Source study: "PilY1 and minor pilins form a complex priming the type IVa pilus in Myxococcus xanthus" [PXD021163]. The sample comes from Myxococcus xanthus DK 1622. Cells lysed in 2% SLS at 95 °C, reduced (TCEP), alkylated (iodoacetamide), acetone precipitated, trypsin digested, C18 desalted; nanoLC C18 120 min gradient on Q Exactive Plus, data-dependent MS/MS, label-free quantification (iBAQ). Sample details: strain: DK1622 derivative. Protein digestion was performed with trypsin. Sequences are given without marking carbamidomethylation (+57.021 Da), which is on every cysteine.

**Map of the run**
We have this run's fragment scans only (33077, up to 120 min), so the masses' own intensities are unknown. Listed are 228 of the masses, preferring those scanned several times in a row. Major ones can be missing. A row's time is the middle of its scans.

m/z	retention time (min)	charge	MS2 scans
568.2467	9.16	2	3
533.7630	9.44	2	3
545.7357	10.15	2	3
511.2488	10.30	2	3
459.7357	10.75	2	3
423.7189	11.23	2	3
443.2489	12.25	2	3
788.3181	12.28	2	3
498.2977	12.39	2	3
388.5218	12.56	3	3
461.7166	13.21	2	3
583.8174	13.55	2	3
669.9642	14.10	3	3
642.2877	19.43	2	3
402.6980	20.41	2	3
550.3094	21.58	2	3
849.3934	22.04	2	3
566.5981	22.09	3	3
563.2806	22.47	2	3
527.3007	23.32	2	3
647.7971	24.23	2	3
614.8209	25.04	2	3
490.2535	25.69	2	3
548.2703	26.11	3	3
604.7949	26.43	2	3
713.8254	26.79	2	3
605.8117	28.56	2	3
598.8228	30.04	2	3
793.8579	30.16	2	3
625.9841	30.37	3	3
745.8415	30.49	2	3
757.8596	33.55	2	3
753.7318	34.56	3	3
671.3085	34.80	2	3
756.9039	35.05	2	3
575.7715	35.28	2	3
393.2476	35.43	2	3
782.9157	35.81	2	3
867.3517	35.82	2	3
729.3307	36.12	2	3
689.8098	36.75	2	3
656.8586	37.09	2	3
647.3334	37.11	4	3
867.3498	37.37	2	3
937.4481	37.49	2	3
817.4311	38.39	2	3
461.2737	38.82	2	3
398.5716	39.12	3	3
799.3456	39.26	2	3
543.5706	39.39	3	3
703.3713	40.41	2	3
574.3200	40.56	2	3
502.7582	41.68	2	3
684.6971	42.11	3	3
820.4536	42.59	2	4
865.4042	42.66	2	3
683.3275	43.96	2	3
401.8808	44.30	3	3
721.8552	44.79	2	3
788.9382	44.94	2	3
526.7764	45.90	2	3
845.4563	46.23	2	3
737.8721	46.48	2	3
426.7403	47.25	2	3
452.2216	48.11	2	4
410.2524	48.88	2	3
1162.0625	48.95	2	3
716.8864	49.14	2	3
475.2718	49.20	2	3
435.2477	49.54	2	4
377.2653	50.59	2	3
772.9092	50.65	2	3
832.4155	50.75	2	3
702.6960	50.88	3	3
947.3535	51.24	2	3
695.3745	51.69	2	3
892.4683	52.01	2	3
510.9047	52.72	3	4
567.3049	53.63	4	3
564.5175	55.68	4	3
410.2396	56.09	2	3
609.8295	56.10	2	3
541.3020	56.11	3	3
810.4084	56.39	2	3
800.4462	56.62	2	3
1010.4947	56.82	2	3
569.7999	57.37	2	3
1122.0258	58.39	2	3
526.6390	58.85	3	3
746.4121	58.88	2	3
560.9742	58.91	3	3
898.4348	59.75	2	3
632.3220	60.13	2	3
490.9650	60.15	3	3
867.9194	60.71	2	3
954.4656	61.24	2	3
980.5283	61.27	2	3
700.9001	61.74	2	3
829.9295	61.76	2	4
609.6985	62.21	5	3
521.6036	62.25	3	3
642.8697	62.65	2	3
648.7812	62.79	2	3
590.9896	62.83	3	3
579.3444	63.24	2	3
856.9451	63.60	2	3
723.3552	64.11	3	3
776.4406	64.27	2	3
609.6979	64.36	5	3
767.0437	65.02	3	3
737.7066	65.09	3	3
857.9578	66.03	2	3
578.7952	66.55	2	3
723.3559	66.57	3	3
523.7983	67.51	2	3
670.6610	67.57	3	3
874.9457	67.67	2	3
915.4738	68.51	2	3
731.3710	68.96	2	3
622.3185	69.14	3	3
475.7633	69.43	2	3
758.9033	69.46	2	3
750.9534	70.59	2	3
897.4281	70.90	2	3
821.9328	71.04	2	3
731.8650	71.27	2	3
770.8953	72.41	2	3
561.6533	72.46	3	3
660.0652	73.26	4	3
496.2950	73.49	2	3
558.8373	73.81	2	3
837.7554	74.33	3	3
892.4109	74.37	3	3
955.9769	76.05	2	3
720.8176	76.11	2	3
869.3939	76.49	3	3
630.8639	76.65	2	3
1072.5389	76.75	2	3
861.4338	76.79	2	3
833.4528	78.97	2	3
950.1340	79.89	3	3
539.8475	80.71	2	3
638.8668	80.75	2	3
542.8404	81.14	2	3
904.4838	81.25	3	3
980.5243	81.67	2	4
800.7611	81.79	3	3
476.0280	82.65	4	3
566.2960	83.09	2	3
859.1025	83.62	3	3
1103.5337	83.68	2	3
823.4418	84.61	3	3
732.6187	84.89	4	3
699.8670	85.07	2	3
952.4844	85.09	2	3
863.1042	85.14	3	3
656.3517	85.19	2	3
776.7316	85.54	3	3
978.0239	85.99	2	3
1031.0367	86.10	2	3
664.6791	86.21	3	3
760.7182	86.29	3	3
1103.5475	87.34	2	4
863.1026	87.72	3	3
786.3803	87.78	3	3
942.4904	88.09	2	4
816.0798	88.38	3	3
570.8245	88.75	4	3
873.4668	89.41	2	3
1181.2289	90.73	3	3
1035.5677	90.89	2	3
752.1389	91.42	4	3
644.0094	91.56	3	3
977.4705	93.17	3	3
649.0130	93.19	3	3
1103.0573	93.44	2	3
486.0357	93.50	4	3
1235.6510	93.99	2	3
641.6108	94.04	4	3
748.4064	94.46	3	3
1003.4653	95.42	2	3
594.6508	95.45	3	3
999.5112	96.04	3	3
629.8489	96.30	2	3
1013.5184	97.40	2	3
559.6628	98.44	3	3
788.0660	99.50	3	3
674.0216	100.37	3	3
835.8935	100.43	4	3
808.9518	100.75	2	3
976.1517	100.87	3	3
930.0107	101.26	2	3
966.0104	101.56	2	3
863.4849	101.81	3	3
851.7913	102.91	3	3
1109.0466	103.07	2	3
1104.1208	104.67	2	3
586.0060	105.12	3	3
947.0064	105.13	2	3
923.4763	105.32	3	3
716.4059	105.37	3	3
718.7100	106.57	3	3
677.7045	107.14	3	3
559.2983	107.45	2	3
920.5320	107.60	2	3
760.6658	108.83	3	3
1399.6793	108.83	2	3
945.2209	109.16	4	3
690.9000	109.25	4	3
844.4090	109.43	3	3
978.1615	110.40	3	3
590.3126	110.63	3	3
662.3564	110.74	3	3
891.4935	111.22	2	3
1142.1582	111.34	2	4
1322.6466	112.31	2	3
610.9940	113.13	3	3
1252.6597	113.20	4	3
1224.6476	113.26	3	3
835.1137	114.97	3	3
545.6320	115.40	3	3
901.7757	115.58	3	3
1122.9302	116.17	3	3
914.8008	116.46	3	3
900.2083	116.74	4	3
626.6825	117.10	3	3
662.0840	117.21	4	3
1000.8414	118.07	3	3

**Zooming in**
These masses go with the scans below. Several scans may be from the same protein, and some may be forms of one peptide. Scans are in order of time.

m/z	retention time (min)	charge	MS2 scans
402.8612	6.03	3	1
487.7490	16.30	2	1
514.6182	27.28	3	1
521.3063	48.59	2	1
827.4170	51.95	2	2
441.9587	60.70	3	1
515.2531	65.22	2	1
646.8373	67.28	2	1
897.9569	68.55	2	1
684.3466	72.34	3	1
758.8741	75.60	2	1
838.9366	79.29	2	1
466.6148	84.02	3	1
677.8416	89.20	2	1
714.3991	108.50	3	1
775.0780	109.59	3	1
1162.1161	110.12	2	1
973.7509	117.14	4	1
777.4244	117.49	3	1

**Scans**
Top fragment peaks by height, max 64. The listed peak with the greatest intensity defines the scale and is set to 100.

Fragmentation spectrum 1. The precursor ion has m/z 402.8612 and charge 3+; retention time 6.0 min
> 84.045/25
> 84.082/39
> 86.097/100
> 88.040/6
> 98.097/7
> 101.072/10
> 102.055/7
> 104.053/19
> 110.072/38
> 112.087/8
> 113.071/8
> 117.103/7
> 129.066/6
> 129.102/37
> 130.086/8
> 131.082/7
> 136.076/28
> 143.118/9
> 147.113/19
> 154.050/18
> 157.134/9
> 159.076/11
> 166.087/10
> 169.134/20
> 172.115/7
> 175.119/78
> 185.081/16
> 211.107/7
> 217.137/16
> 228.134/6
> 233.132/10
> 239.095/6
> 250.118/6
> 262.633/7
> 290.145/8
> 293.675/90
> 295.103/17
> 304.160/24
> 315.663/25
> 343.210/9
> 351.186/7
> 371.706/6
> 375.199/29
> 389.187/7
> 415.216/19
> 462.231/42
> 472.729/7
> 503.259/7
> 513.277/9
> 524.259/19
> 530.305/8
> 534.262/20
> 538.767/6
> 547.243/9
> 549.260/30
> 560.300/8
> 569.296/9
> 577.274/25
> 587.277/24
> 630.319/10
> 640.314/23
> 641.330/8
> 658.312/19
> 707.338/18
Labelled peaks:
| m/z | ion |
|---|---|
| 175.119 | y(1) +R |
| 304.160 | y(2) +E |
| 375.199 | y(3) +A |
| 462.231 | y(4) +S |
| 549.260 | y(5) +S |
| 707.338 | y(7) +SA |
| 547.243 | y(10)^2 +DRD |
| 587.277 | b(5) |
| 658.312 | b(6) +A |
| 211.107 | b(2)-H2O |
| 640.314 | b(6)-H2O |
| 630.319 | a(6) |
| 84.045 | imm. E-H2O |
| 86.097 | imm. L/I |
| 88.040 | imm. D |
| 102.055 | imm. E |
| 112.087 | imm. R-NH3 |
Proposed sequence: LDRDSASSAER
ID confidence: 0.99

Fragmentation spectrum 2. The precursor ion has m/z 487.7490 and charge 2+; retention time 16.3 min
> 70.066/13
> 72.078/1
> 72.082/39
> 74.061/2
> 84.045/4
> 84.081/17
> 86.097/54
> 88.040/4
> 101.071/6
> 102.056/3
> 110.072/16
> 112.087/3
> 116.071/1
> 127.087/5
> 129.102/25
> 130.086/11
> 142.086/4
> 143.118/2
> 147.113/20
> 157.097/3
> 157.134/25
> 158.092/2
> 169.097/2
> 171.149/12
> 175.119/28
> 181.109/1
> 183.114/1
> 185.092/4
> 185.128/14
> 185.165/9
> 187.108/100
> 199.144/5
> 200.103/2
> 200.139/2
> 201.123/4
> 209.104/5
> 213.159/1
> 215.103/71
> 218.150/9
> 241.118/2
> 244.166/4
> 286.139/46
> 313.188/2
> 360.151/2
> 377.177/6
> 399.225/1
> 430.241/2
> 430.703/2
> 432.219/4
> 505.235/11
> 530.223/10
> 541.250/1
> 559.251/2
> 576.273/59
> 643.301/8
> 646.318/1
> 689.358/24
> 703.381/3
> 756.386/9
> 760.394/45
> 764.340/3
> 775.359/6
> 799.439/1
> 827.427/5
Labelled peaks:
| m/z | ion |
|---|---|
| 175.119 | y(1) +R |
| 377.177 | y(3) +SD |
| 505.235 | y(4) +Q |
| 576.273 | y(5) +A |
| 689.358 | y(6) +I |
| 760.394 | y(7) +A |
| 215.103 | b(2) +DV |
| 286.139 | b(3) +A |
| 399.225 | b(4) +I |
| 158.092 | y(1)-NH3 |
| 360.151 | y(3)-NH3 |
| 559.251 | y(5)-NH3 |
| 88.040 | a(1) |
| 187.108 | a(2) |
| 157.134 | int AI-CO |
| 185.128 | int AI |
| 200.103 | int AQ |
| 313.188 | int IAQ |
| 72.082 | imm. V |
| 84.045 | imm. Q-NH3 |
| 86.097 | imm. L/I |
| 101.071 | imm. Q |
| 112.087 | imm. R-NH3 |
Proposed sequence: DVAIAQSDR
ID confidence: 0.99

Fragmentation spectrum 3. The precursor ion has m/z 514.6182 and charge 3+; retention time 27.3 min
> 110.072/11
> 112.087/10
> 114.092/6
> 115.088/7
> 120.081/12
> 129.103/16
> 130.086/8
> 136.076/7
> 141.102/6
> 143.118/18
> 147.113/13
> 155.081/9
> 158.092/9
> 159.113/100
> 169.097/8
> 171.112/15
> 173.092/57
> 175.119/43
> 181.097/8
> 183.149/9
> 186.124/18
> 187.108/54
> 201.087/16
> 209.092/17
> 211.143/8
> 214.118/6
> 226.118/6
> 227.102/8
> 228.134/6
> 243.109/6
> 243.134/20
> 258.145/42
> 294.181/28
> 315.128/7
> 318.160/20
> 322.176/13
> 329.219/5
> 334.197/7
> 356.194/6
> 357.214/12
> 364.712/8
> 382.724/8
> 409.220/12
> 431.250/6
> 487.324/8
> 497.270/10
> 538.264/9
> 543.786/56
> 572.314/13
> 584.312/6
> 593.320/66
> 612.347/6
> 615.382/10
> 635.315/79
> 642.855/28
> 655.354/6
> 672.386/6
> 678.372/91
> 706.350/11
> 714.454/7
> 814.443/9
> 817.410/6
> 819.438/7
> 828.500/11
Labelled peaks:
| m/z | ion |
|---|---|
| 175.119 | y(1) +R |
| 572.314 | y(6) |
| 364.712 | y(7)^2 +R |
| 543.786 | y(11)^2 |
| 593.320 | y(12)^2 +V |
| 642.855 | y(13)^2 +V |
| 678.372 | y(14)^2 +A |
| 187.108 | b(2) +SV |
| 258.145 | b(3) +A |
| 357.214 | b(4) +V |
| 158.092 | y(1)-NH3 |
| 584.312 | y(12)-H2O^2 |
| 169.097 | b(2)-H2O |
| 159.113 | a(2) |
| 329.219 | a(4) |
| 143.118 | int VA-CO |
| 155.081 | int PG |
| 171.112 | int VA |
| 173.092 | int AT |
| 228.134 | int VGA |
| 112.087 | imm. R-NH3 |
Proposed sequence: SVAVVGATERPGSVGR
ID confidence: 0.90

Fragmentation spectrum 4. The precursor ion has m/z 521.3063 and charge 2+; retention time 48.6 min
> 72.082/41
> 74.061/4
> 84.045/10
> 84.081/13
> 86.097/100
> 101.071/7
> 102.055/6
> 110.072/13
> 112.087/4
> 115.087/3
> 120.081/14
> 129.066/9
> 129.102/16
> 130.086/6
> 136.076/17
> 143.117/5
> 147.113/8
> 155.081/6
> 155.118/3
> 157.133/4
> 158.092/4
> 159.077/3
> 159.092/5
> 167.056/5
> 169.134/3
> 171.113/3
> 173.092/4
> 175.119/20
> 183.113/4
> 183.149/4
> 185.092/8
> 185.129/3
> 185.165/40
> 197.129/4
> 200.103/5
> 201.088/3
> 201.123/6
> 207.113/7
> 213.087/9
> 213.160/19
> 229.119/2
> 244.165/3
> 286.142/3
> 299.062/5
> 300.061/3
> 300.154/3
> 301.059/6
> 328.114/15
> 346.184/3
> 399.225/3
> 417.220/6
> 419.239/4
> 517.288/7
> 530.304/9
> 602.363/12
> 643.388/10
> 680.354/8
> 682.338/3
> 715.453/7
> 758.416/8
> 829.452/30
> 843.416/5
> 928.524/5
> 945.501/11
Labelled peaks:
| m/z | ion |
|---|---|
| 175.119 | y(1) +R |
| 346.184 | y(3) +GN |
| 417.220 | y(4) +A |
| 530.304 | y(5) +L |
| 643.388 | y(6) +I |
| 758.416 | y(7) +D |
| 829.452 | y(8) +A |
| 928.524 | y(9) +V |
| 213.160 | b(2) +IV |
| 399.225 | b(4) +AD |
| 158.092 | y(1)-NH3 |
| 185.165 | a(2) |
| 143.117 | int VA-CO |
| 157.133 | int LA-CO |
| 171.113 | int VA |
| 185.129 | int LA |
| 201.123 | int DI-CO |
| 229.119 | int DI |
| 286.142 | int VAD |
| 300.154 | int ADI |
| 72.082 | imm. V |
| 86.097 | imm. L/I |
| 112.087 | imm. R-NH3 |
Proposed sequence: IVADILAGNR
ID confidence: 0.99
Likely co-fragmented peptide: GAAYYGWVR [z=2] - b(2) 129.066, b(3) 200.103, y(4) 517.288, y(5) 680.354, y(6) 843.416

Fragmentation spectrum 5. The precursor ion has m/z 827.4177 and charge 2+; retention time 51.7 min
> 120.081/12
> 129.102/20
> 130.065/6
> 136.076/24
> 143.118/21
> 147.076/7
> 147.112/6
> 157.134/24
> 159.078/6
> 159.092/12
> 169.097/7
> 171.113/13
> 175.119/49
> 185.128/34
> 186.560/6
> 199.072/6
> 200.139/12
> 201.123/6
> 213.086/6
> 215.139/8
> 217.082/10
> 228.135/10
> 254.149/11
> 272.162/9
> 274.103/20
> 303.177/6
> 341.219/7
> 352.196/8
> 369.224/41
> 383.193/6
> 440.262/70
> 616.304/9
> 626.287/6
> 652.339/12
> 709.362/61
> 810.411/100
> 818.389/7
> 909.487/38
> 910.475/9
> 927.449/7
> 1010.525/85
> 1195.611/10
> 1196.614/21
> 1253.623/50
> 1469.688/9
Labelled peaks:
| m/z | ion |
|---|---|
| 175.119 | y(1) +R |
| 369.224 | y(3) +PP |
| 440.262 | y(4) +A |
| 652.339 | y(6) +PD |
| 709.362 | y(7) +G |
| 810.411 | y(8) +T |
| 909.487 | y(9) +V |
| 1010.525 | y(10) +T |
| 1196.614 | y(11) +W |
| 1253.623 | y(12) +G |
| 1469.688 | y(14) +SE |
| 185.128 | b(2) +LA |
| 272.162 | b(3) +S |
| 352.196 | y(3)-NH3 |
| 254.149 | b(3)-H2O |
| 383.193 | b(4)-H2O |
| 626.287 | b(6)-H2O |
| 927.449 | b(9)-H2O |
| 157.134 | a(2) |
| 159.078 | int AS |
| 169.097 | int AP |
| 199.072 | int SE-H2O |
| 201.123 | int TV |
| 213.086 | int PD |
| 217.082 | int SE |
| 274.103 | int SEG |
| 159.092 | imm. W |
Proposed sequence: LASEGWTVTGPDAPPR
ID confidence: 0.99

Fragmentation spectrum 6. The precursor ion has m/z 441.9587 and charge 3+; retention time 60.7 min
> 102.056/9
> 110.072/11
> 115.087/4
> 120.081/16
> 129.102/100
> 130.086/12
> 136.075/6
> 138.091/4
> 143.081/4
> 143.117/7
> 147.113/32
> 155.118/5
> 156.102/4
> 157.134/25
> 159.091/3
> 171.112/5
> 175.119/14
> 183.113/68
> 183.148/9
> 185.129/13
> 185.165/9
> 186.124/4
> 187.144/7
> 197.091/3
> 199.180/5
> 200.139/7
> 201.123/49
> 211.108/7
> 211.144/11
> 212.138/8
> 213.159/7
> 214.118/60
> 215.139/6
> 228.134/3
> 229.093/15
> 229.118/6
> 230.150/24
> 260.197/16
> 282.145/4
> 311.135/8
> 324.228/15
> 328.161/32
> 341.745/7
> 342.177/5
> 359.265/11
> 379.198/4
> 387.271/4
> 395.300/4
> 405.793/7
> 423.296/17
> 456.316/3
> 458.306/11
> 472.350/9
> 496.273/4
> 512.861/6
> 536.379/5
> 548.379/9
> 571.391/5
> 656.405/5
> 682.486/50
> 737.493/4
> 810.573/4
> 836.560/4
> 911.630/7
Labelled peaks:
| m/z | ion |
|---|---|
| 147.113 | y(1) +K |
| 260.197 | y(2) +I |
| 359.265 | y(3) +V |
| 472.350 | y(4) +I |
| 682.486 | y(6) +PI |
| 341.745 | y(6)^2 |
| 810.573 | y(7) +K |
| 405.793 | y(7)^2 |
| 911.630 | y(8) +T |
| 456.316 | y(8)^2 |
| 512.861 | y(9)^2 +L |
| 548.379 | y(10)^2 +A |
| 229.118 | b(2) +EV |
| 129.102 | y(1)-H2O |
| 130.086 | y(1)-NH3 |
| 211.108 | b(2)-H2O |
| 282.145 | b(3)-H2O |
| 496.273 | b(5)-H2O |
| 102.056 | a(1) |
| 201.123 | a(2) |
| 324.228 | int PII |
| 423.296 | int PIIV |
| 536.379 | int PIIVI |
Proposed sequence: EVALTKPIIVIK
ID confidence: 0.99
Likely co-fragmented peptide: AAAQAGADVIAVIR [z=3] - b(2) 143.081, y(1) 175.119, b(3) 214.118, b(4) 342.177, y(3) 387.271, y(4) 458.306, y(5) 571.391

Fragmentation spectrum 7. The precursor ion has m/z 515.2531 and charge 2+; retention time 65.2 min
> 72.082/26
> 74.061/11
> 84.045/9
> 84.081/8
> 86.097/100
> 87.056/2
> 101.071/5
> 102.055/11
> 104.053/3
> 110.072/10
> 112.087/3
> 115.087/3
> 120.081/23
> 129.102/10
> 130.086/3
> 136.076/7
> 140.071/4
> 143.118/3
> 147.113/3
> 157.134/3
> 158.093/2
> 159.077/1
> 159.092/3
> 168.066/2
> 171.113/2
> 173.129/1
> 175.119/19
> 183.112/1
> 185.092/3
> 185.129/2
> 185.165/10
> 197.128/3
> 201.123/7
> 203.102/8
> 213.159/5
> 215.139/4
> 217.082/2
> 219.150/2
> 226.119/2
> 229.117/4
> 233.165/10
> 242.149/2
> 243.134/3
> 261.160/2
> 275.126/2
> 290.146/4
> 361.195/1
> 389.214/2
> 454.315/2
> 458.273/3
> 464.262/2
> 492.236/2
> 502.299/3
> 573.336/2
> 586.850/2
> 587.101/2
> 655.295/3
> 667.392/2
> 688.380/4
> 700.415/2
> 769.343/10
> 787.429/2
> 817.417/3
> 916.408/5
Labelled peaks:
| m/z | ion |
|---|---|
| 175.119 | y(1) +R |
| 361.195 | y(2) +W |
| 492.236 | y(3) +M |
| 655.295 | y(4) +Y |
| 769.343 | y(5) +N |
| 916.408 | y(6) +F |
| 261.160 | b(2) +IF |
| 158.093 | y(1)-NH3 |
| 233.165 | a(2) |
| 86.097 | imm. L/I |
| 87.056 | imm. N |
| 104.053 | imm. M |
| 112.087 | imm. R-NH3 |
| 120.081 | imm. F |
| 136.076 | imm. Y |
| 159.092 | imm. W |
Proposed sequence: IFNYMWR
ID confidence: 0.99

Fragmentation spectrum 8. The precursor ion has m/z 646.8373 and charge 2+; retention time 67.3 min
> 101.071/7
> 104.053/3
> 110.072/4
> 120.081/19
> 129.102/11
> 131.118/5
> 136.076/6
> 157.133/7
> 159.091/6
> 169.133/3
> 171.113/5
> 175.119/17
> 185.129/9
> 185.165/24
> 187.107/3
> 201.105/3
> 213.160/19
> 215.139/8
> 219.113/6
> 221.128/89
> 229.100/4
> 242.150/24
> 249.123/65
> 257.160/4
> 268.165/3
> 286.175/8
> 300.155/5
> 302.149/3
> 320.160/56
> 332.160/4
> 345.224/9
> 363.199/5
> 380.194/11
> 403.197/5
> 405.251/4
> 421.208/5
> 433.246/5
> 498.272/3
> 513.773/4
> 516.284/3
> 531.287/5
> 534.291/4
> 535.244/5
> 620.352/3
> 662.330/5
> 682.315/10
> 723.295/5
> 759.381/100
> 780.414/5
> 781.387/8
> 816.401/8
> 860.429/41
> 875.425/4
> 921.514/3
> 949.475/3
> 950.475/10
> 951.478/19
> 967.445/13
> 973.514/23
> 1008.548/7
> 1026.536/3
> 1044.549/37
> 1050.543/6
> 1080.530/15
Labelled peaks:
| m/z | ion |
|---|---|
| 175.119 | y(1) +R |
| 345.224 | y(3) +GL |
| 531.287 | y(5) +GE |
| 662.330 | y(6) +M |
| 759.381 | y(7) +P |
| 380.194 | y(7)^2 |
| 860.429 | y(8) +T |
| 973.514 | y(9) +L |
| 1044.549 | y(10) +A |
| 249.123 | b(2) +TF |
| 320.160 | b(3) +A |
| 433.246 | b(4) +L |
| 534.291 | b(5) +T |
| 1026.536 | y(10)-H2O |
| 513.773 | y(10)-H2O^2 |
| 302.149 | b(3)-H2O |
| 516.284 | b(5)-H2O |
| 221.128 | a(2) |
| 405.251 | a(4) |
| 157.133 | int AL-CO |
| 171.113 | int GL |
| 185.129 | int AL |
| 201.105 | int PM-CO |
| 215.139 | int LT |
| 219.113 | int FA |
| 229.100 | int PM |
| 268.165 | int ALT-H2O |
| 286.175 | int ALT |
| 300.155 | int EGL |
| 104.053 | imm. M |
| 120.081 | imm. F |
Proposed sequence: TFALTPMGEGLR
ID confidence: 0.99

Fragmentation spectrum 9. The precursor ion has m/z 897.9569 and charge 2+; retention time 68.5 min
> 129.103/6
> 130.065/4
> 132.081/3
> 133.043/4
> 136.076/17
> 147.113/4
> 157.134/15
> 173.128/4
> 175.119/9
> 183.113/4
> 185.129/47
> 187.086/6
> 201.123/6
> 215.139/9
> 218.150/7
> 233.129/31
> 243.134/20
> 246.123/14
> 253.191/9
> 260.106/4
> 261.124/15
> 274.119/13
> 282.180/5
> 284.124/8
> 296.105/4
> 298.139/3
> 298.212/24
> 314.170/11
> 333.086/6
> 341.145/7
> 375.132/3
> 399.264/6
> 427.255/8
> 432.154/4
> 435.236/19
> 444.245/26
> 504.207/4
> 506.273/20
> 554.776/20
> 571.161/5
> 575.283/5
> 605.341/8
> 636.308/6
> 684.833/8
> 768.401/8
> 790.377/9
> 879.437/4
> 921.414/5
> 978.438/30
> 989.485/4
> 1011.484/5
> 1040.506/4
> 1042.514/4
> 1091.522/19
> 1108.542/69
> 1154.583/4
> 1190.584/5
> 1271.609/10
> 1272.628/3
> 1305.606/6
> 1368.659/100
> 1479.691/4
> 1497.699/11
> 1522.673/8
Labelled peaks:
| m/z | ion |
|---|---|
| 175.119 | y(1) +R |
| 435.236 | y(3) +PY |
| 506.273 | y(4) +A |
| 605.341 | y(5) +V |
| 768.401 | y(6) +Y |
| 1011.484 | y(8) +DQ |
| 1108.542 | y(9) +P |
| 554.776 | y(9)^2 |
| 1271.609 | y(10) +Y |
| 636.308 | y(10)^2 |
| 1368.659 | y(11) +P |
| 684.833 | y(11)^2 |
| 1497.699 | y(12) +E |
| 185.129 | b(2) +LA |
| 298.212 | b(3) +I |
| 427.255 | b(4) +E |
| 1190.584 | b(10) |
| 879.437 | y(7)-NH3 |
| 1091.522 | y(9)-NH3 |
| 1479.691 | y(12)-H2O |
| 157.134 | a(2) |
| 399.264 | a(4) |
| 215.139 | int IE-CO |
| 233.129 | int PY-CO |
| 243.134 | int IE |
| 261.124 | int PY |
| 314.170 | int AIE |
| 341.145 | int PDQ |
| 504.207 | int YPDQ |
| 136.076 | imm. Y |
Proposed sequence: LAIEPYPDQYVAPYR
ID confidence: 0.99
Likely co-fragmented peptide: SWGCDVIGMTNMPEAK [z=2] - y(1) 147.113, y(2) 218.150, b(2) 274.119, y(4) 444.245, y(5) 575.283, y(7) 790.377, y(8) 921.414, y(9) 978.438, y(14) 1522.673

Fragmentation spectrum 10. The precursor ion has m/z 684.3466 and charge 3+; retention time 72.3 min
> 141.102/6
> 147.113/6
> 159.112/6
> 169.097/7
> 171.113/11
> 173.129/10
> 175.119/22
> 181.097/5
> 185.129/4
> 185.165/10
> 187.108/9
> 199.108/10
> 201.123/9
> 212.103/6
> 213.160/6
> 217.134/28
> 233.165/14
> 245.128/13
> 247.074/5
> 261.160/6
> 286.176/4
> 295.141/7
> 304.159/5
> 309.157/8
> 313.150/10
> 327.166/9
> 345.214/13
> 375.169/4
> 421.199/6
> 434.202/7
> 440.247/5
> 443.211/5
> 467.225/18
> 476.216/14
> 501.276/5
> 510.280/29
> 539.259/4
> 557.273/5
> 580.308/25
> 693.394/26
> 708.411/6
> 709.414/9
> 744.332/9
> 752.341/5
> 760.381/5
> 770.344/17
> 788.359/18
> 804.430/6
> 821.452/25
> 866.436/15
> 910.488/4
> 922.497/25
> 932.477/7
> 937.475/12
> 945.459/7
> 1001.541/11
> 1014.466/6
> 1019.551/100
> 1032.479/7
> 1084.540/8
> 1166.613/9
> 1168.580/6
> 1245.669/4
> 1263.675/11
Labelled peaks:
| m/z | ion |
|---|---|
| 175.119 | y(1) +R |
| 304.159 | y(2) +E |
| 467.225 | y(3) +Y |
| 580.308 | y(4) +L |
| 693.394 | y(5) +L |
| 821.452 | y(6) +Q |
| 922.497 | y(7) +T |
| 1019.551 | y(8) +P |
| 510.280 | y(8)^2 |
| 1166.613 | y(9) +F |
| 1263.675 | y(10) +P |
| 247.074 | b(2) +MD |
| 375.169 | b(3) +K |
| 476.216 | b(4) +T |
| 788.359 | b(8) |
| 443.211 | b(9)^2 +P |
| 1032.479 | b(10) +F |
| 804.430 | y(6)-NH3 |
| 1001.541 | y(8)-H2O |
| 501.276 | y(8)-H2O^2 |
| 1245.669 | y(10)-H2O |
| 770.344 | b(8)-H2O |
| 434.202 | b(9)-H2O^2 |
| 1014.466 | b(10)-H2O |
| 171.113 | int TP-CO |
| 181.097 | int TP-H2O |
| 199.108 | int TP |
| 212.103 | int PGG |
| 217.134 | int PF-CO |
| 245.128 | int PF |
| 309.157 | int PTQ-H2O |
| 313.150 | int TPGG |
| 327.166 | int PTQ |
| 440.247 | int PTQL |
| 557.273 | int PGGTPF |
Proposed sequence: MDKTPGGTPFPTQLLYER
ID confidence: 0.99

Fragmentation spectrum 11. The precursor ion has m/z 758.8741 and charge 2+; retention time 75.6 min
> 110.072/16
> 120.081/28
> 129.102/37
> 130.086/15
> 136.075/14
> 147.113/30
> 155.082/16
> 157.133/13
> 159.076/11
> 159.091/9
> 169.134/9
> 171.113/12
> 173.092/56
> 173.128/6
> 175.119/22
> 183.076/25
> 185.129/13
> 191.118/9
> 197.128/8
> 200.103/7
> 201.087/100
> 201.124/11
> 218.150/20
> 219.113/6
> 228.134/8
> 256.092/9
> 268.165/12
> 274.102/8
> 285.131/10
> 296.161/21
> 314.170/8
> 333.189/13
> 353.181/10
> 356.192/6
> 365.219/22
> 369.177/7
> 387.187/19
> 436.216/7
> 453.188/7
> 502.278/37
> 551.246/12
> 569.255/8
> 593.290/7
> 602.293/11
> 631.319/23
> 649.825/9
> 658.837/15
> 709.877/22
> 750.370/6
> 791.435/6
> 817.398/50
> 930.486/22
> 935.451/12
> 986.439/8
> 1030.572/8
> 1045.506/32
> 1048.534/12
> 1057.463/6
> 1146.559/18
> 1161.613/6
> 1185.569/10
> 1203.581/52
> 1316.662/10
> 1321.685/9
Labelled peaks:
| m/z | ion |
|---|---|
| 147.113 | y(1) +K |
| 218.150 | y(2) +A |
| 365.219 | y(3) +F |
| 502.278 | y(4) +H |
| 631.319 | y(5) +E |
| 817.398 | y(6) +W |
| 930.486 | y(7) +I |
| 1045.506 | y(8) +D |
| 1146.559 | y(9) +T |
| 1203.581 | y(10) +G |
| 602.293 | y(10)^2 |
| 1316.662 | y(11) +L |
| 658.837 | y(11)^2 |
| 201.087 | b(2) +EA |
| 314.170 | b(3) +L |
| 129.102 | y(1)-H2O |
| 130.086 | y(1)-NH3 |
| 201.124 | y(2)-NH3 |
| 1185.569 | y(10)-H2O |
| 593.290 | y(10)-H2O^2 |
| 649.825 | y(11)-H2O^2 |
| 183.076 | b(2)-H2O |
| 296.161 | b(3)-H2O |
| 353.181 | b(4)-H2O |
| 569.255 | b(6)-H2O |
| 173.092 | a(2) |
| 157.133 | int AL-CO |
| 159.076 | int GT |
| 171.113 | int LG |
| 185.129 | int AL |
| 191.118 | int FA-CO |
| 219.113 | int FA |
| 256.092 | int GTD-H2O |
| 274.102 | int GTD |
| 387.187 | int LGTD |
| 453.188 | int WEH |
| 110.072 | imm. H |
| 120.081 | imm. F |
| 159.091 | imm. W |
Proposed sequence: EALGTDIWEHFAK
ID confidence: 0.99

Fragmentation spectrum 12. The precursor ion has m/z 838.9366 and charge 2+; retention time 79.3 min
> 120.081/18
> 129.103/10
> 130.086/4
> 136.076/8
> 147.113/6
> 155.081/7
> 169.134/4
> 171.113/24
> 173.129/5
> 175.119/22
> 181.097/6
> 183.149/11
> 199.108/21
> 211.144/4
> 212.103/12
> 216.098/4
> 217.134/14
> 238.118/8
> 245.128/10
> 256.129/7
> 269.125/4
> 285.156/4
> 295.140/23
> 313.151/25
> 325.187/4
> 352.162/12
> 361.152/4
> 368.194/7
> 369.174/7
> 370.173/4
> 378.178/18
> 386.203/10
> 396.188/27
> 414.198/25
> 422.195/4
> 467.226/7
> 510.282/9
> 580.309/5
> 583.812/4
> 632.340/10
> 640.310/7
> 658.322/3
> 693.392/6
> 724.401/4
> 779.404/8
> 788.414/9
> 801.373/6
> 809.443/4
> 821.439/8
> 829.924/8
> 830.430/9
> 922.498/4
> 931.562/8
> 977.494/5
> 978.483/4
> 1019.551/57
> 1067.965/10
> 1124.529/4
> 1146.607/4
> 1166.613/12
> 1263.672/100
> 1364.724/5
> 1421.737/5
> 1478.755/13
Against scan 10, the neutral mass is about 374.16 Da lighter. The peaks in common include scan 10's y(3), y(4), y(5), y(7), y(8), y(8)^2, y(9) and y(10). Shifted by that mass: that scan's b(8) to 414.198 (b(5) here), b(10) to 658.322 (b(7) here).
Labelled peaks:
| m/z | ion |
|---|---|
| 175.119 | y(1) +R |
| 467.226 | y(3) +YE |
| 580.309 | y(4) +L |
| 693.392 | y(5) +L |
| 922.498 | y(7) +TQ |
| 1019.551 | y(8) +P |
| 510.282 | y(8)^2 |
| 1166.613 | y(9) +F |
| 583.812 | y(9)^2 |
| 1263.672 | y(10) +P |
| 632.340 | y(10)^2 |
| 1364.724 | y(11) +T |
| 1421.737 | y(12) +G |
| 1478.755 | y(13) +G |
| 788.414 | y(14)^2 +P |
| 199.108 | b(2) +TP |
| 256.129 | b(3) +G |
| 313.151 | b(4) +G |
| 414.198 | b(5) +T |
| 658.322 | b(7) +PF |
| 779.404 | y(14)-H2O^2 |
| 181.097 | b(2)-H2O |
| 238.118 | b(3)-H2O |
| 295.140 | b(4)-H2O |
| 396.188 | b(5)-H2O |
| 640.310 | b(7)-H2O |
| 171.113 | a(2) |
| 285.156 | a(4) |
| 386.203 | a(5) |
| 829.924 | precursor-H2O^2 |
| 830.430 | precursor-NH3^2 |
| 155.081 | int PG |
| 212.103 | int PGG |
| 216.098 | int GGT |
| 217.134 | int PF-CO |
| 245.128 | int PF |
| 120.081 | imm. F |
| 136.076 | imm. Y |
Proposed sequence: TPGGTPFPTQLLYER
ID confidence: 0.99

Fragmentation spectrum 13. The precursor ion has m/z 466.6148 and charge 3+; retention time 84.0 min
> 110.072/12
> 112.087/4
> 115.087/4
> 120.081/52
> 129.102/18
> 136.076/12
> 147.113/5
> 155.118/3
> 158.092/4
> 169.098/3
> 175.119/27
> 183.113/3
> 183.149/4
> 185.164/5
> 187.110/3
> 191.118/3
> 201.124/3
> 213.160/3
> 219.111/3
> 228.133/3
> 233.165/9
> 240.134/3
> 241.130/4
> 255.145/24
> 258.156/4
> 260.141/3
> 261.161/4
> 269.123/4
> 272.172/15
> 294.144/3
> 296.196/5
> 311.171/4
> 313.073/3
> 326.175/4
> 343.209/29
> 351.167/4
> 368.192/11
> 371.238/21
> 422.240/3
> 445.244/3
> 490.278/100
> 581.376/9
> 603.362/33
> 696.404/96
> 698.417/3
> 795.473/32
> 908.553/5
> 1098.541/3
Labelled peaks:
| m/z | ion |
|---|---|
| 175.119 | y(1) +R |
| 272.172 | y(2) +P |
| 343.209 | y(3) +A |
| 490.278 | y(4) +F |
| 603.362 | y(5) +L |
| 258.156 | b(2) +TR |
| 371.238 | b(3) +L |
| 581.376 | b(5) +PL |
| 696.404 | b(6) +D |
| 795.473 | b(7) +V |
| 908.553 | b(8) +L |
| 158.092 | y(1)-NH3 |
| 255.145 | y(2)-NH3 |
| 241.130 | b(2)-NH3 |
| 169.098 | int AP |
| 185.164 | int VL-CO |
| 191.118 | int FA-CO |
| 213.160 | int VL |
| 219.111 | int FA |
| 233.165 | int LF-CO |
| 261.161 | int LF |
| 112.087 | imm. R-NH3 |
| 120.081 | imm. F |
Proposed sequence: TRLPLDVLFAPR
ID confidence: 0.99

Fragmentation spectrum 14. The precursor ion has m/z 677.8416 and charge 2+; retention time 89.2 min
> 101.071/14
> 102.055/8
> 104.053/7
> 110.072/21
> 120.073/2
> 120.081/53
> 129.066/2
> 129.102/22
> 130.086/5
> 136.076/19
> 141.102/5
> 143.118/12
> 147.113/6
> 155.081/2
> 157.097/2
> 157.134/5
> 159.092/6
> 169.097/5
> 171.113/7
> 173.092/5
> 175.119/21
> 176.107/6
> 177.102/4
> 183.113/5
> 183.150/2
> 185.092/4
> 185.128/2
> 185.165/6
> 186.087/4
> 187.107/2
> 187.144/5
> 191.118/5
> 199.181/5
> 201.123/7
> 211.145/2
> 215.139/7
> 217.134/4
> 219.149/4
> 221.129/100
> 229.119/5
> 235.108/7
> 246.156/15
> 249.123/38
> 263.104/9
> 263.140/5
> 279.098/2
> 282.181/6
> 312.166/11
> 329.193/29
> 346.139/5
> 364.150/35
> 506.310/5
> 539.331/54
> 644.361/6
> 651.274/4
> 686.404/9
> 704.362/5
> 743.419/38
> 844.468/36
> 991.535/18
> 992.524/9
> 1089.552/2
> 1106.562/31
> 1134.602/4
Labelled peaks:
| m/z | ion |
|---|---|
| 175.119 | y(1) +R |
| 329.193 | y(3) +PG |
| 539.331 | y(5) +PL |
| 686.404 | y(6) +F |
| 743.419 | y(7) +G |
| 844.468 | y(8) +T |
| 991.535 | y(9) +F |
| 1106.562 | y(10) +D |
| 249.123 | b(2) +TF |
| 364.150 | b(3) +D |
| 312.166 | y(3)-NH3 |
| 346.139 | b(3)-H2O |
| 651.274 | b(6)-H2O |
| 221.129 | a(2) |
| 155.081 | int PG |
| 183.150 | int PL-CO |
| 211.145 | int PL |
| 235.108 | int FD-CO |
| 263.104 | int FD |
| 120.081 | imm. F |
Proposed sequence: TFDFTGFPLPGR
ID confidence: 0.99

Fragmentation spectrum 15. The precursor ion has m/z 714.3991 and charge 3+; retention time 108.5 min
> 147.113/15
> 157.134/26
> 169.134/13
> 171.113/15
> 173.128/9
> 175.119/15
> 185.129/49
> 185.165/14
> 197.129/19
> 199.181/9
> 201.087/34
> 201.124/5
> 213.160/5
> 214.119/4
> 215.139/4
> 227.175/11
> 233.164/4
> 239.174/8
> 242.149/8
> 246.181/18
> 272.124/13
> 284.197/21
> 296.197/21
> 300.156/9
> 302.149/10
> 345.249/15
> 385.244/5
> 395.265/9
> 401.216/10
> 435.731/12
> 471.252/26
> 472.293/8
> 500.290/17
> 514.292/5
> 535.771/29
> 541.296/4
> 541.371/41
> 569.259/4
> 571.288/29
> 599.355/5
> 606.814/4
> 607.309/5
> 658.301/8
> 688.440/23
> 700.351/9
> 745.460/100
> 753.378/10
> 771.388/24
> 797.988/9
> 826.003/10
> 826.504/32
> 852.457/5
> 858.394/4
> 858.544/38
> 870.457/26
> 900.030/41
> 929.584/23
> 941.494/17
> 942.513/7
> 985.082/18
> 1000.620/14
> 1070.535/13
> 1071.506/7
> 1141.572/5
Labelled peaks:
| m/z | ion |
|---|---|
| 147.113 | y(1) +K |
| 246.181 | y(2) +V |
| 345.249 | y(3) +V |
| 173.128 | y(3)^2 |
| 541.371 | y(5) +PV |
| 688.440 | y(6) +F |
| 745.460 | y(7) +G |
| 858.544 | y(8) +L |
| 929.584 | y(9) +A |
| 1000.620 | y(10) +A |
| 185.129 | b(2) +LA |
| 284.197 | b(3) +V |
| 385.244 | b(4) +T |
| 514.292 | b(5) +E |
| 700.351 | b(7) +DA |
| 771.388 | b(8) +A |
| 870.457 | b(9) +V |
| 941.494 | b(10) +A |
| 1070.535 | b(11) +E |
| 1141.572 | b(12) +A |
| 753.378 | b(8)-H2O |
| 157.134 | a(2) |
| 169.134 | int PV-CO |
| 171.113 | int AV |
| 197.129 | int PV |
| 201.087 | int AE |
| 201.124 | int VT |
| 214.119 | int AAA |
| 242.149 | int AAV |
| 272.124 | int AEA |
| 296.197 | int PVV |
| 300.156 | int VAE |
| 302.149 | int GFP |
| 395.265 | int PVVV |
| 401.216 | int GFPV |
Proposed sequence: LAVTEDAAVAEAAALGFPVVVK
ID confidence: 0.99

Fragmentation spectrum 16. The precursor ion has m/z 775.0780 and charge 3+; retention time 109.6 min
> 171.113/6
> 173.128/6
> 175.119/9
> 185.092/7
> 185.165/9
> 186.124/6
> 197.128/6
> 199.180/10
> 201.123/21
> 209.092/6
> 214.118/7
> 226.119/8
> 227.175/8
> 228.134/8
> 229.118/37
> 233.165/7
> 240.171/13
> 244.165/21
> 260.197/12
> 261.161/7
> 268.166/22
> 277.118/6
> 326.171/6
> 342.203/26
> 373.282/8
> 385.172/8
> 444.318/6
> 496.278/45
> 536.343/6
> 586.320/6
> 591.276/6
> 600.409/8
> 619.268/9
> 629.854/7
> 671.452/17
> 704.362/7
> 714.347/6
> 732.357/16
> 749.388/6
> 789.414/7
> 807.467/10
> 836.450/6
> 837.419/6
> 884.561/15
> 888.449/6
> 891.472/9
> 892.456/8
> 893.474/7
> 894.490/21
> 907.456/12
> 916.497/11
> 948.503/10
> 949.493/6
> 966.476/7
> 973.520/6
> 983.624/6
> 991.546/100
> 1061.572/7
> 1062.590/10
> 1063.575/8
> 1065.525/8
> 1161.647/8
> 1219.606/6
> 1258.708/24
Labelled peaks:
| m/z | ion |
|---|---|
| 260.197 | y(2) +LK |
| 373.282 | y(3) +L |
| 536.343 | y(4) +Y |
| 807.467 | y(7) +AEA |
| 894.490 | y(8) +S |
| 991.546 | y(9) +P |
| 496.278 | y(9)^2 |
| 1161.647 | y(11) +GL |
| 1258.708 | y(12) +P |
| 629.854 | y(12)^2 |
| 229.118 | b(2) +VE |
| 342.203 | b(3) +L |
| 789.414 | b(8) |
| 1065.525 | b(10) +FE |
| 1219.606 | b(12) +PG |
| 201.123 | a(2) |
| 171.113 | int GL |
| 185.092 | int PS |
| 199.180 | int LL-CO |
| 214.118 | int VGG |
| 227.175 | int LL |
| 268.166 | int PGL |
| 277.118 | int FE |
| 385.172 | int PSAE |
| 619.268 | int PSAEAY |
Proposed sequence: VELVGGSFFEPGLPSAEAYLLK
ID confidence: 0.99

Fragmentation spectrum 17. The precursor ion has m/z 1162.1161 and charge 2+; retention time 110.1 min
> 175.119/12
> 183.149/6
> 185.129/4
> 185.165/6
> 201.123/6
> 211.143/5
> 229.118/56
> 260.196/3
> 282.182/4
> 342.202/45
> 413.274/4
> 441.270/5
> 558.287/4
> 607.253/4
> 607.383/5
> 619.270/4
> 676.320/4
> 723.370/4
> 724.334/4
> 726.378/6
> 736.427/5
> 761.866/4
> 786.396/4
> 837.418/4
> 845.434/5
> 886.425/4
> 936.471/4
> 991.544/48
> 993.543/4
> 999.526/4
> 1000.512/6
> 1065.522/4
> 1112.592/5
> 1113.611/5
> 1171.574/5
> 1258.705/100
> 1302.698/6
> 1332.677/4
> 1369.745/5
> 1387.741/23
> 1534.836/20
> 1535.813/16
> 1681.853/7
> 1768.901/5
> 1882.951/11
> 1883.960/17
Same neutral mass as scan 16, in a different charge state. The peaks in common include scan 16's b(2), b(3), b(10), y(2), y(9) and y(12).
Labelled peaks:
| m/z | ion |
|---|---|
| 260.196 | y(2) +LK |
| 607.383 | y(5) +AYL |
| 736.427 | y(6) +E |
| 991.544 | y(9) +PSA |
| 1258.705 | y(12) +PGL |
| 1387.741 | y(13) +E |
| 1534.836 | y(14) +F |
| 1681.853 | y(15) +F |
| 1768.901 | y(16) +S |
| 1882.951 | y(18) +GG |
| 1112.592 | y(21)^2 +ELV |
| 229.118 | b(2) +VE |
| 342.202 | b(3) +L |
| 441.270 | b(4) +V |
| 936.471 | b(9) |
| 1065.522 | b(10) +E |
| 1332.677 | b(13) +PGL |
| 1369.745 | y(13)-H2O |
| 201.123 | a(2) |
| 413.274 | a(4) |
| 183.149 | int LP-CO |
| 211.143 | int LP |
| 619.270 | int PSAEAY |
| 1883.960 | y(18) 13C |
Proposed sequence: VELVGGSFFEPGLPSAEAYLLK
ID confidence: 0.99

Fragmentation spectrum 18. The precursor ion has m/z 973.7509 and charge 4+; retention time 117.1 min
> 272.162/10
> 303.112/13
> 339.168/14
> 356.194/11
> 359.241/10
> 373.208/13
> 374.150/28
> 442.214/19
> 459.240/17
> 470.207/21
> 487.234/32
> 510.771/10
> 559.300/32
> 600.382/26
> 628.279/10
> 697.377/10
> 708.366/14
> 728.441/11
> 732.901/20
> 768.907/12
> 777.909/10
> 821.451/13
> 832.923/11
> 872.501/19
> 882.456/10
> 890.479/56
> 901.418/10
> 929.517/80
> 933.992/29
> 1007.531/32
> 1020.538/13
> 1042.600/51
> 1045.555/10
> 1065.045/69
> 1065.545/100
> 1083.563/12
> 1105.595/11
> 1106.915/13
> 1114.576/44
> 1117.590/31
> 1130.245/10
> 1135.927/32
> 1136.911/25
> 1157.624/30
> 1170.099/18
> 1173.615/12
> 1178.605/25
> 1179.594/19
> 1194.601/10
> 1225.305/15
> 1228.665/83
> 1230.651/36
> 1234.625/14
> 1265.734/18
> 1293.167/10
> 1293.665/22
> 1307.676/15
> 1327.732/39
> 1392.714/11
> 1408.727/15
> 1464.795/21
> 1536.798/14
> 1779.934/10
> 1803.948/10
Labelled peaks:
| m/z | ion |
|---|---|
| 359.241 | y(3) +LAR |
| 600.382 | y(6) +GAL |
| 728.441 | y(7) +Q |
| 872.501 | y(9) +GS |
| 929.517 | y(10) +G |
| 1042.600 | y(11) +I |
| 1157.624 | y(12) +D |
| 1228.665 | y(13) +A |
| 1327.732 | y(14) +V |
| 1464.795 | y(15) +H |
| 732.901 | y(15)^2 |
| 1779.934 | y(18) +PFA |
| 890.479 | y(18)^2 |
| 933.992 | y(19)^2 +S |
| 1007.531 | y(20)^2 +F |
| 1065.045 | y(21)^2 +D |
| 1114.576 | y(22)^2 +V |
| 1178.605 | y(23)^2 +Q |
| 1293.167 | y(25)^2 +TQ |
| 1045.555 | y(30)^3 |
| 1106.915 | y(32)^3 +AL |
| 1135.927 | y(33)^3 +S |
| 1173.615 | y(34)^3 +L |
| 1230.651 | y(36)^3 +GN |
| 374.150 | b(4) |
| 487.234 | b(5) +L |
| 1065.545 | b(11) |
| 1194.601 | b(12) +E |
| 1307.676 | b(13) +L |
| 1408.727 | b(14) +T |
| 1536.798 | b(15) +Q |
| 768.907 | b(15)^2 |
| 832.923 | b(16)^2 +Q |
| 882.456 | b(17)^2 +V |
| 470.207 | b(5)-NH3 |
| 628.279 | b(7)-NH3 |
| 459.240 | a(5) |
| 272.162 | int LSA |
| 303.112 | int MGN |
| 356.194 | int QQV |
| 1293.665 | y(25)^2 13C |
Proposed sequence: AMGNLSALVAHELTQQVDFSPFAHVADIGGSQGALLAR
ID confidence: 0.99

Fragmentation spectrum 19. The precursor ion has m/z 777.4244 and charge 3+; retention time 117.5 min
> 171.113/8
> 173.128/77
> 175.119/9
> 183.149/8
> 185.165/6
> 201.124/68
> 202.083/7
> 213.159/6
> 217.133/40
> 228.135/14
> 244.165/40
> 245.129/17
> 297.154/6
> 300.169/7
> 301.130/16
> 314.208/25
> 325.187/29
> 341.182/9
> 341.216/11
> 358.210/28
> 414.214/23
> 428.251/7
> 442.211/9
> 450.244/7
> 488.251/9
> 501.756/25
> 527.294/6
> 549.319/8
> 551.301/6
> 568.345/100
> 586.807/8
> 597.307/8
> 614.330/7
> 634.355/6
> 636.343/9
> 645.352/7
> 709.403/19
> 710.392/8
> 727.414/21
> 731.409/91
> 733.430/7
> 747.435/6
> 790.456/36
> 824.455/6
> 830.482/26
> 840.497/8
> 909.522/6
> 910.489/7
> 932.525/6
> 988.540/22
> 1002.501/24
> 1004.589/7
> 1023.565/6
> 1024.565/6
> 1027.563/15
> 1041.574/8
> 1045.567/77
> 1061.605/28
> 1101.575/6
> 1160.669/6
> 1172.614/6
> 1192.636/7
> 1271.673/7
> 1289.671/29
Labelled peaks:
| m/z | ion |
|---|---|
| 244.165 | y(2) +PK |
| 358.210 | y(3) +N |
| 568.345 | y(5) +PI |
| 731.409 | y(6) +Y |
| 830.482 | y(7) +V |
| 988.540 | y(9) +GT |
| 1045.567 | y(10) +G |
| 1192.636 | y(11) +F |
| 645.352 | y(12)^2 +P |
| 201.124 | b(2) +TV |
| 314.208 | b(3) +L |
| 614.330 | b(5) +WN |
| 727.414 | b(6) +L |
| 840.497 | b(7) +I |
| 1041.574 | b(9) +SN |
| 341.182 | y(3)-NH3 |
| 1027.563 | y(10)-H2O |
| 1271.673 | y(12)-H2O |
| 636.343 | y(12)-H2O^2 |
| 597.307 | b(5)-NH3 |
| 709.403 | b(6)-H2O |
| 710.392 | b(6)-NH3 |
| 909.522 | b(8)-H2O |
| 1023.565 | b(9)-H2O |
| 173.128 | a(2) |
| 185.165 | int VL-CO |
| 202.083 | int SN |
| 213.159 | int VL |
| 217.133 | int PF-CO |
| 228.135 | int NL |
| 245.129 | int PF |
| 300.169 | int LW |
| 301.130 | int WN |
| 325.187 | int PIN |
| 341.216 | int NLI |
| 414.214 | int LWN |
| 428.251 | int NLIS |
| 488.251 | int YPIN |
| 527.294 | int LWNL |
| 1024.565 | b(9)-H2O 13C |
Proposed sequence: TVLWNLISNPFGGTVYPINPK
ID confidence: 0.99

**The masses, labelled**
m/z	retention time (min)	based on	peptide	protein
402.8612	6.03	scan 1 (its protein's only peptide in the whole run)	LDRDSASSAER	priA (rests on one peptide)
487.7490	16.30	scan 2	DVAIAQSDR	O-methyltransferase family protein (Q1DA06)
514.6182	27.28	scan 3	SVAVVGATERPGSVGR	Acetyltransferase, GNAT family (Q1D3M9)
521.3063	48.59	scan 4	IVADILAGNR	Acetyltransferase, GNAT family (Q1D3M9)
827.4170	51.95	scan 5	LASEGWTVTGPDAPPR	Conserved domain protein (Q1D8K9)
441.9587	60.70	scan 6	EVALTKPIIVIK	Acetyltransferase, GNAT family (Q1D3M9)
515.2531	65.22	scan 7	IFNYMWR	Acetyltransferase, GNAT family (Q1D3M9)
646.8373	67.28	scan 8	TFALTPMGEGLR	O-methyltransferase family protein (Q1DA06)
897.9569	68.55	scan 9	LAIEPYPDQYVAPYR	Acetyltransferase, GNAT family (Q1D3M9)
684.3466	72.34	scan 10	MDKTPGGTPFPTQLLYER	O-methyltransferase family protein (Q1DA06)
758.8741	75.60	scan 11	EALGTDIWEHFAK	O-methyltransferase family protein (Q1DA06)
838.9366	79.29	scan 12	TPGGTPFPTQLLYER	O-methyltransferase family protein (Q1DA06)
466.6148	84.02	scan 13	TRLPLDVLFAPR	Acetyltransferase, GNAT family (Q1D3M9)
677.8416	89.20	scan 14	TFDFTGFPLPGR	TonB-dependent receptor (Q1CY23)
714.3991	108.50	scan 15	LAVTEDAAVAEAAALGFPVVVK	Acetyltransferase, GNAT family (Q1D3M9)
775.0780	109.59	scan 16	VELVGGSFFEPGLPSAEAYLLK	O-methyltransferase family protein (Q1DA06)
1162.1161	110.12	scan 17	VELVGGSFFEPGLPSAEAYLLK	O-methyltransferase family protein (Q1DA06)
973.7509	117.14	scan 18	AMGNLSALVAHELTQQVDFSPFAHVADIGGSQGALLAR	O-methyltransferase family protein (Q1DA06)
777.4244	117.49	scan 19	TVLWNLISNPFGGTVYPINPK	Acetyltransferase, GNAT family (Q1D3M9)

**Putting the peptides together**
- Scans 2, 8, 10, 11, 12, 16, 17 and 18: 7 peptides of O-methyltransferase family protein (MXAN_2296, Q1DA06). These scans cover residues 1-18, 81-92, 101-109, 131-143, 154-191 and 226-247 of its 341 residues.
- Scans 3, 4, 6, 7, 9, 13, 15 and 19: 8 peptides of Acetyltransferase, GNAT family (MXAN_4576, Q1D3M9). These scans cover residues 27-75, 256-267, 468-474, 535-556, 739-753 and 877-886 of its 916 residues.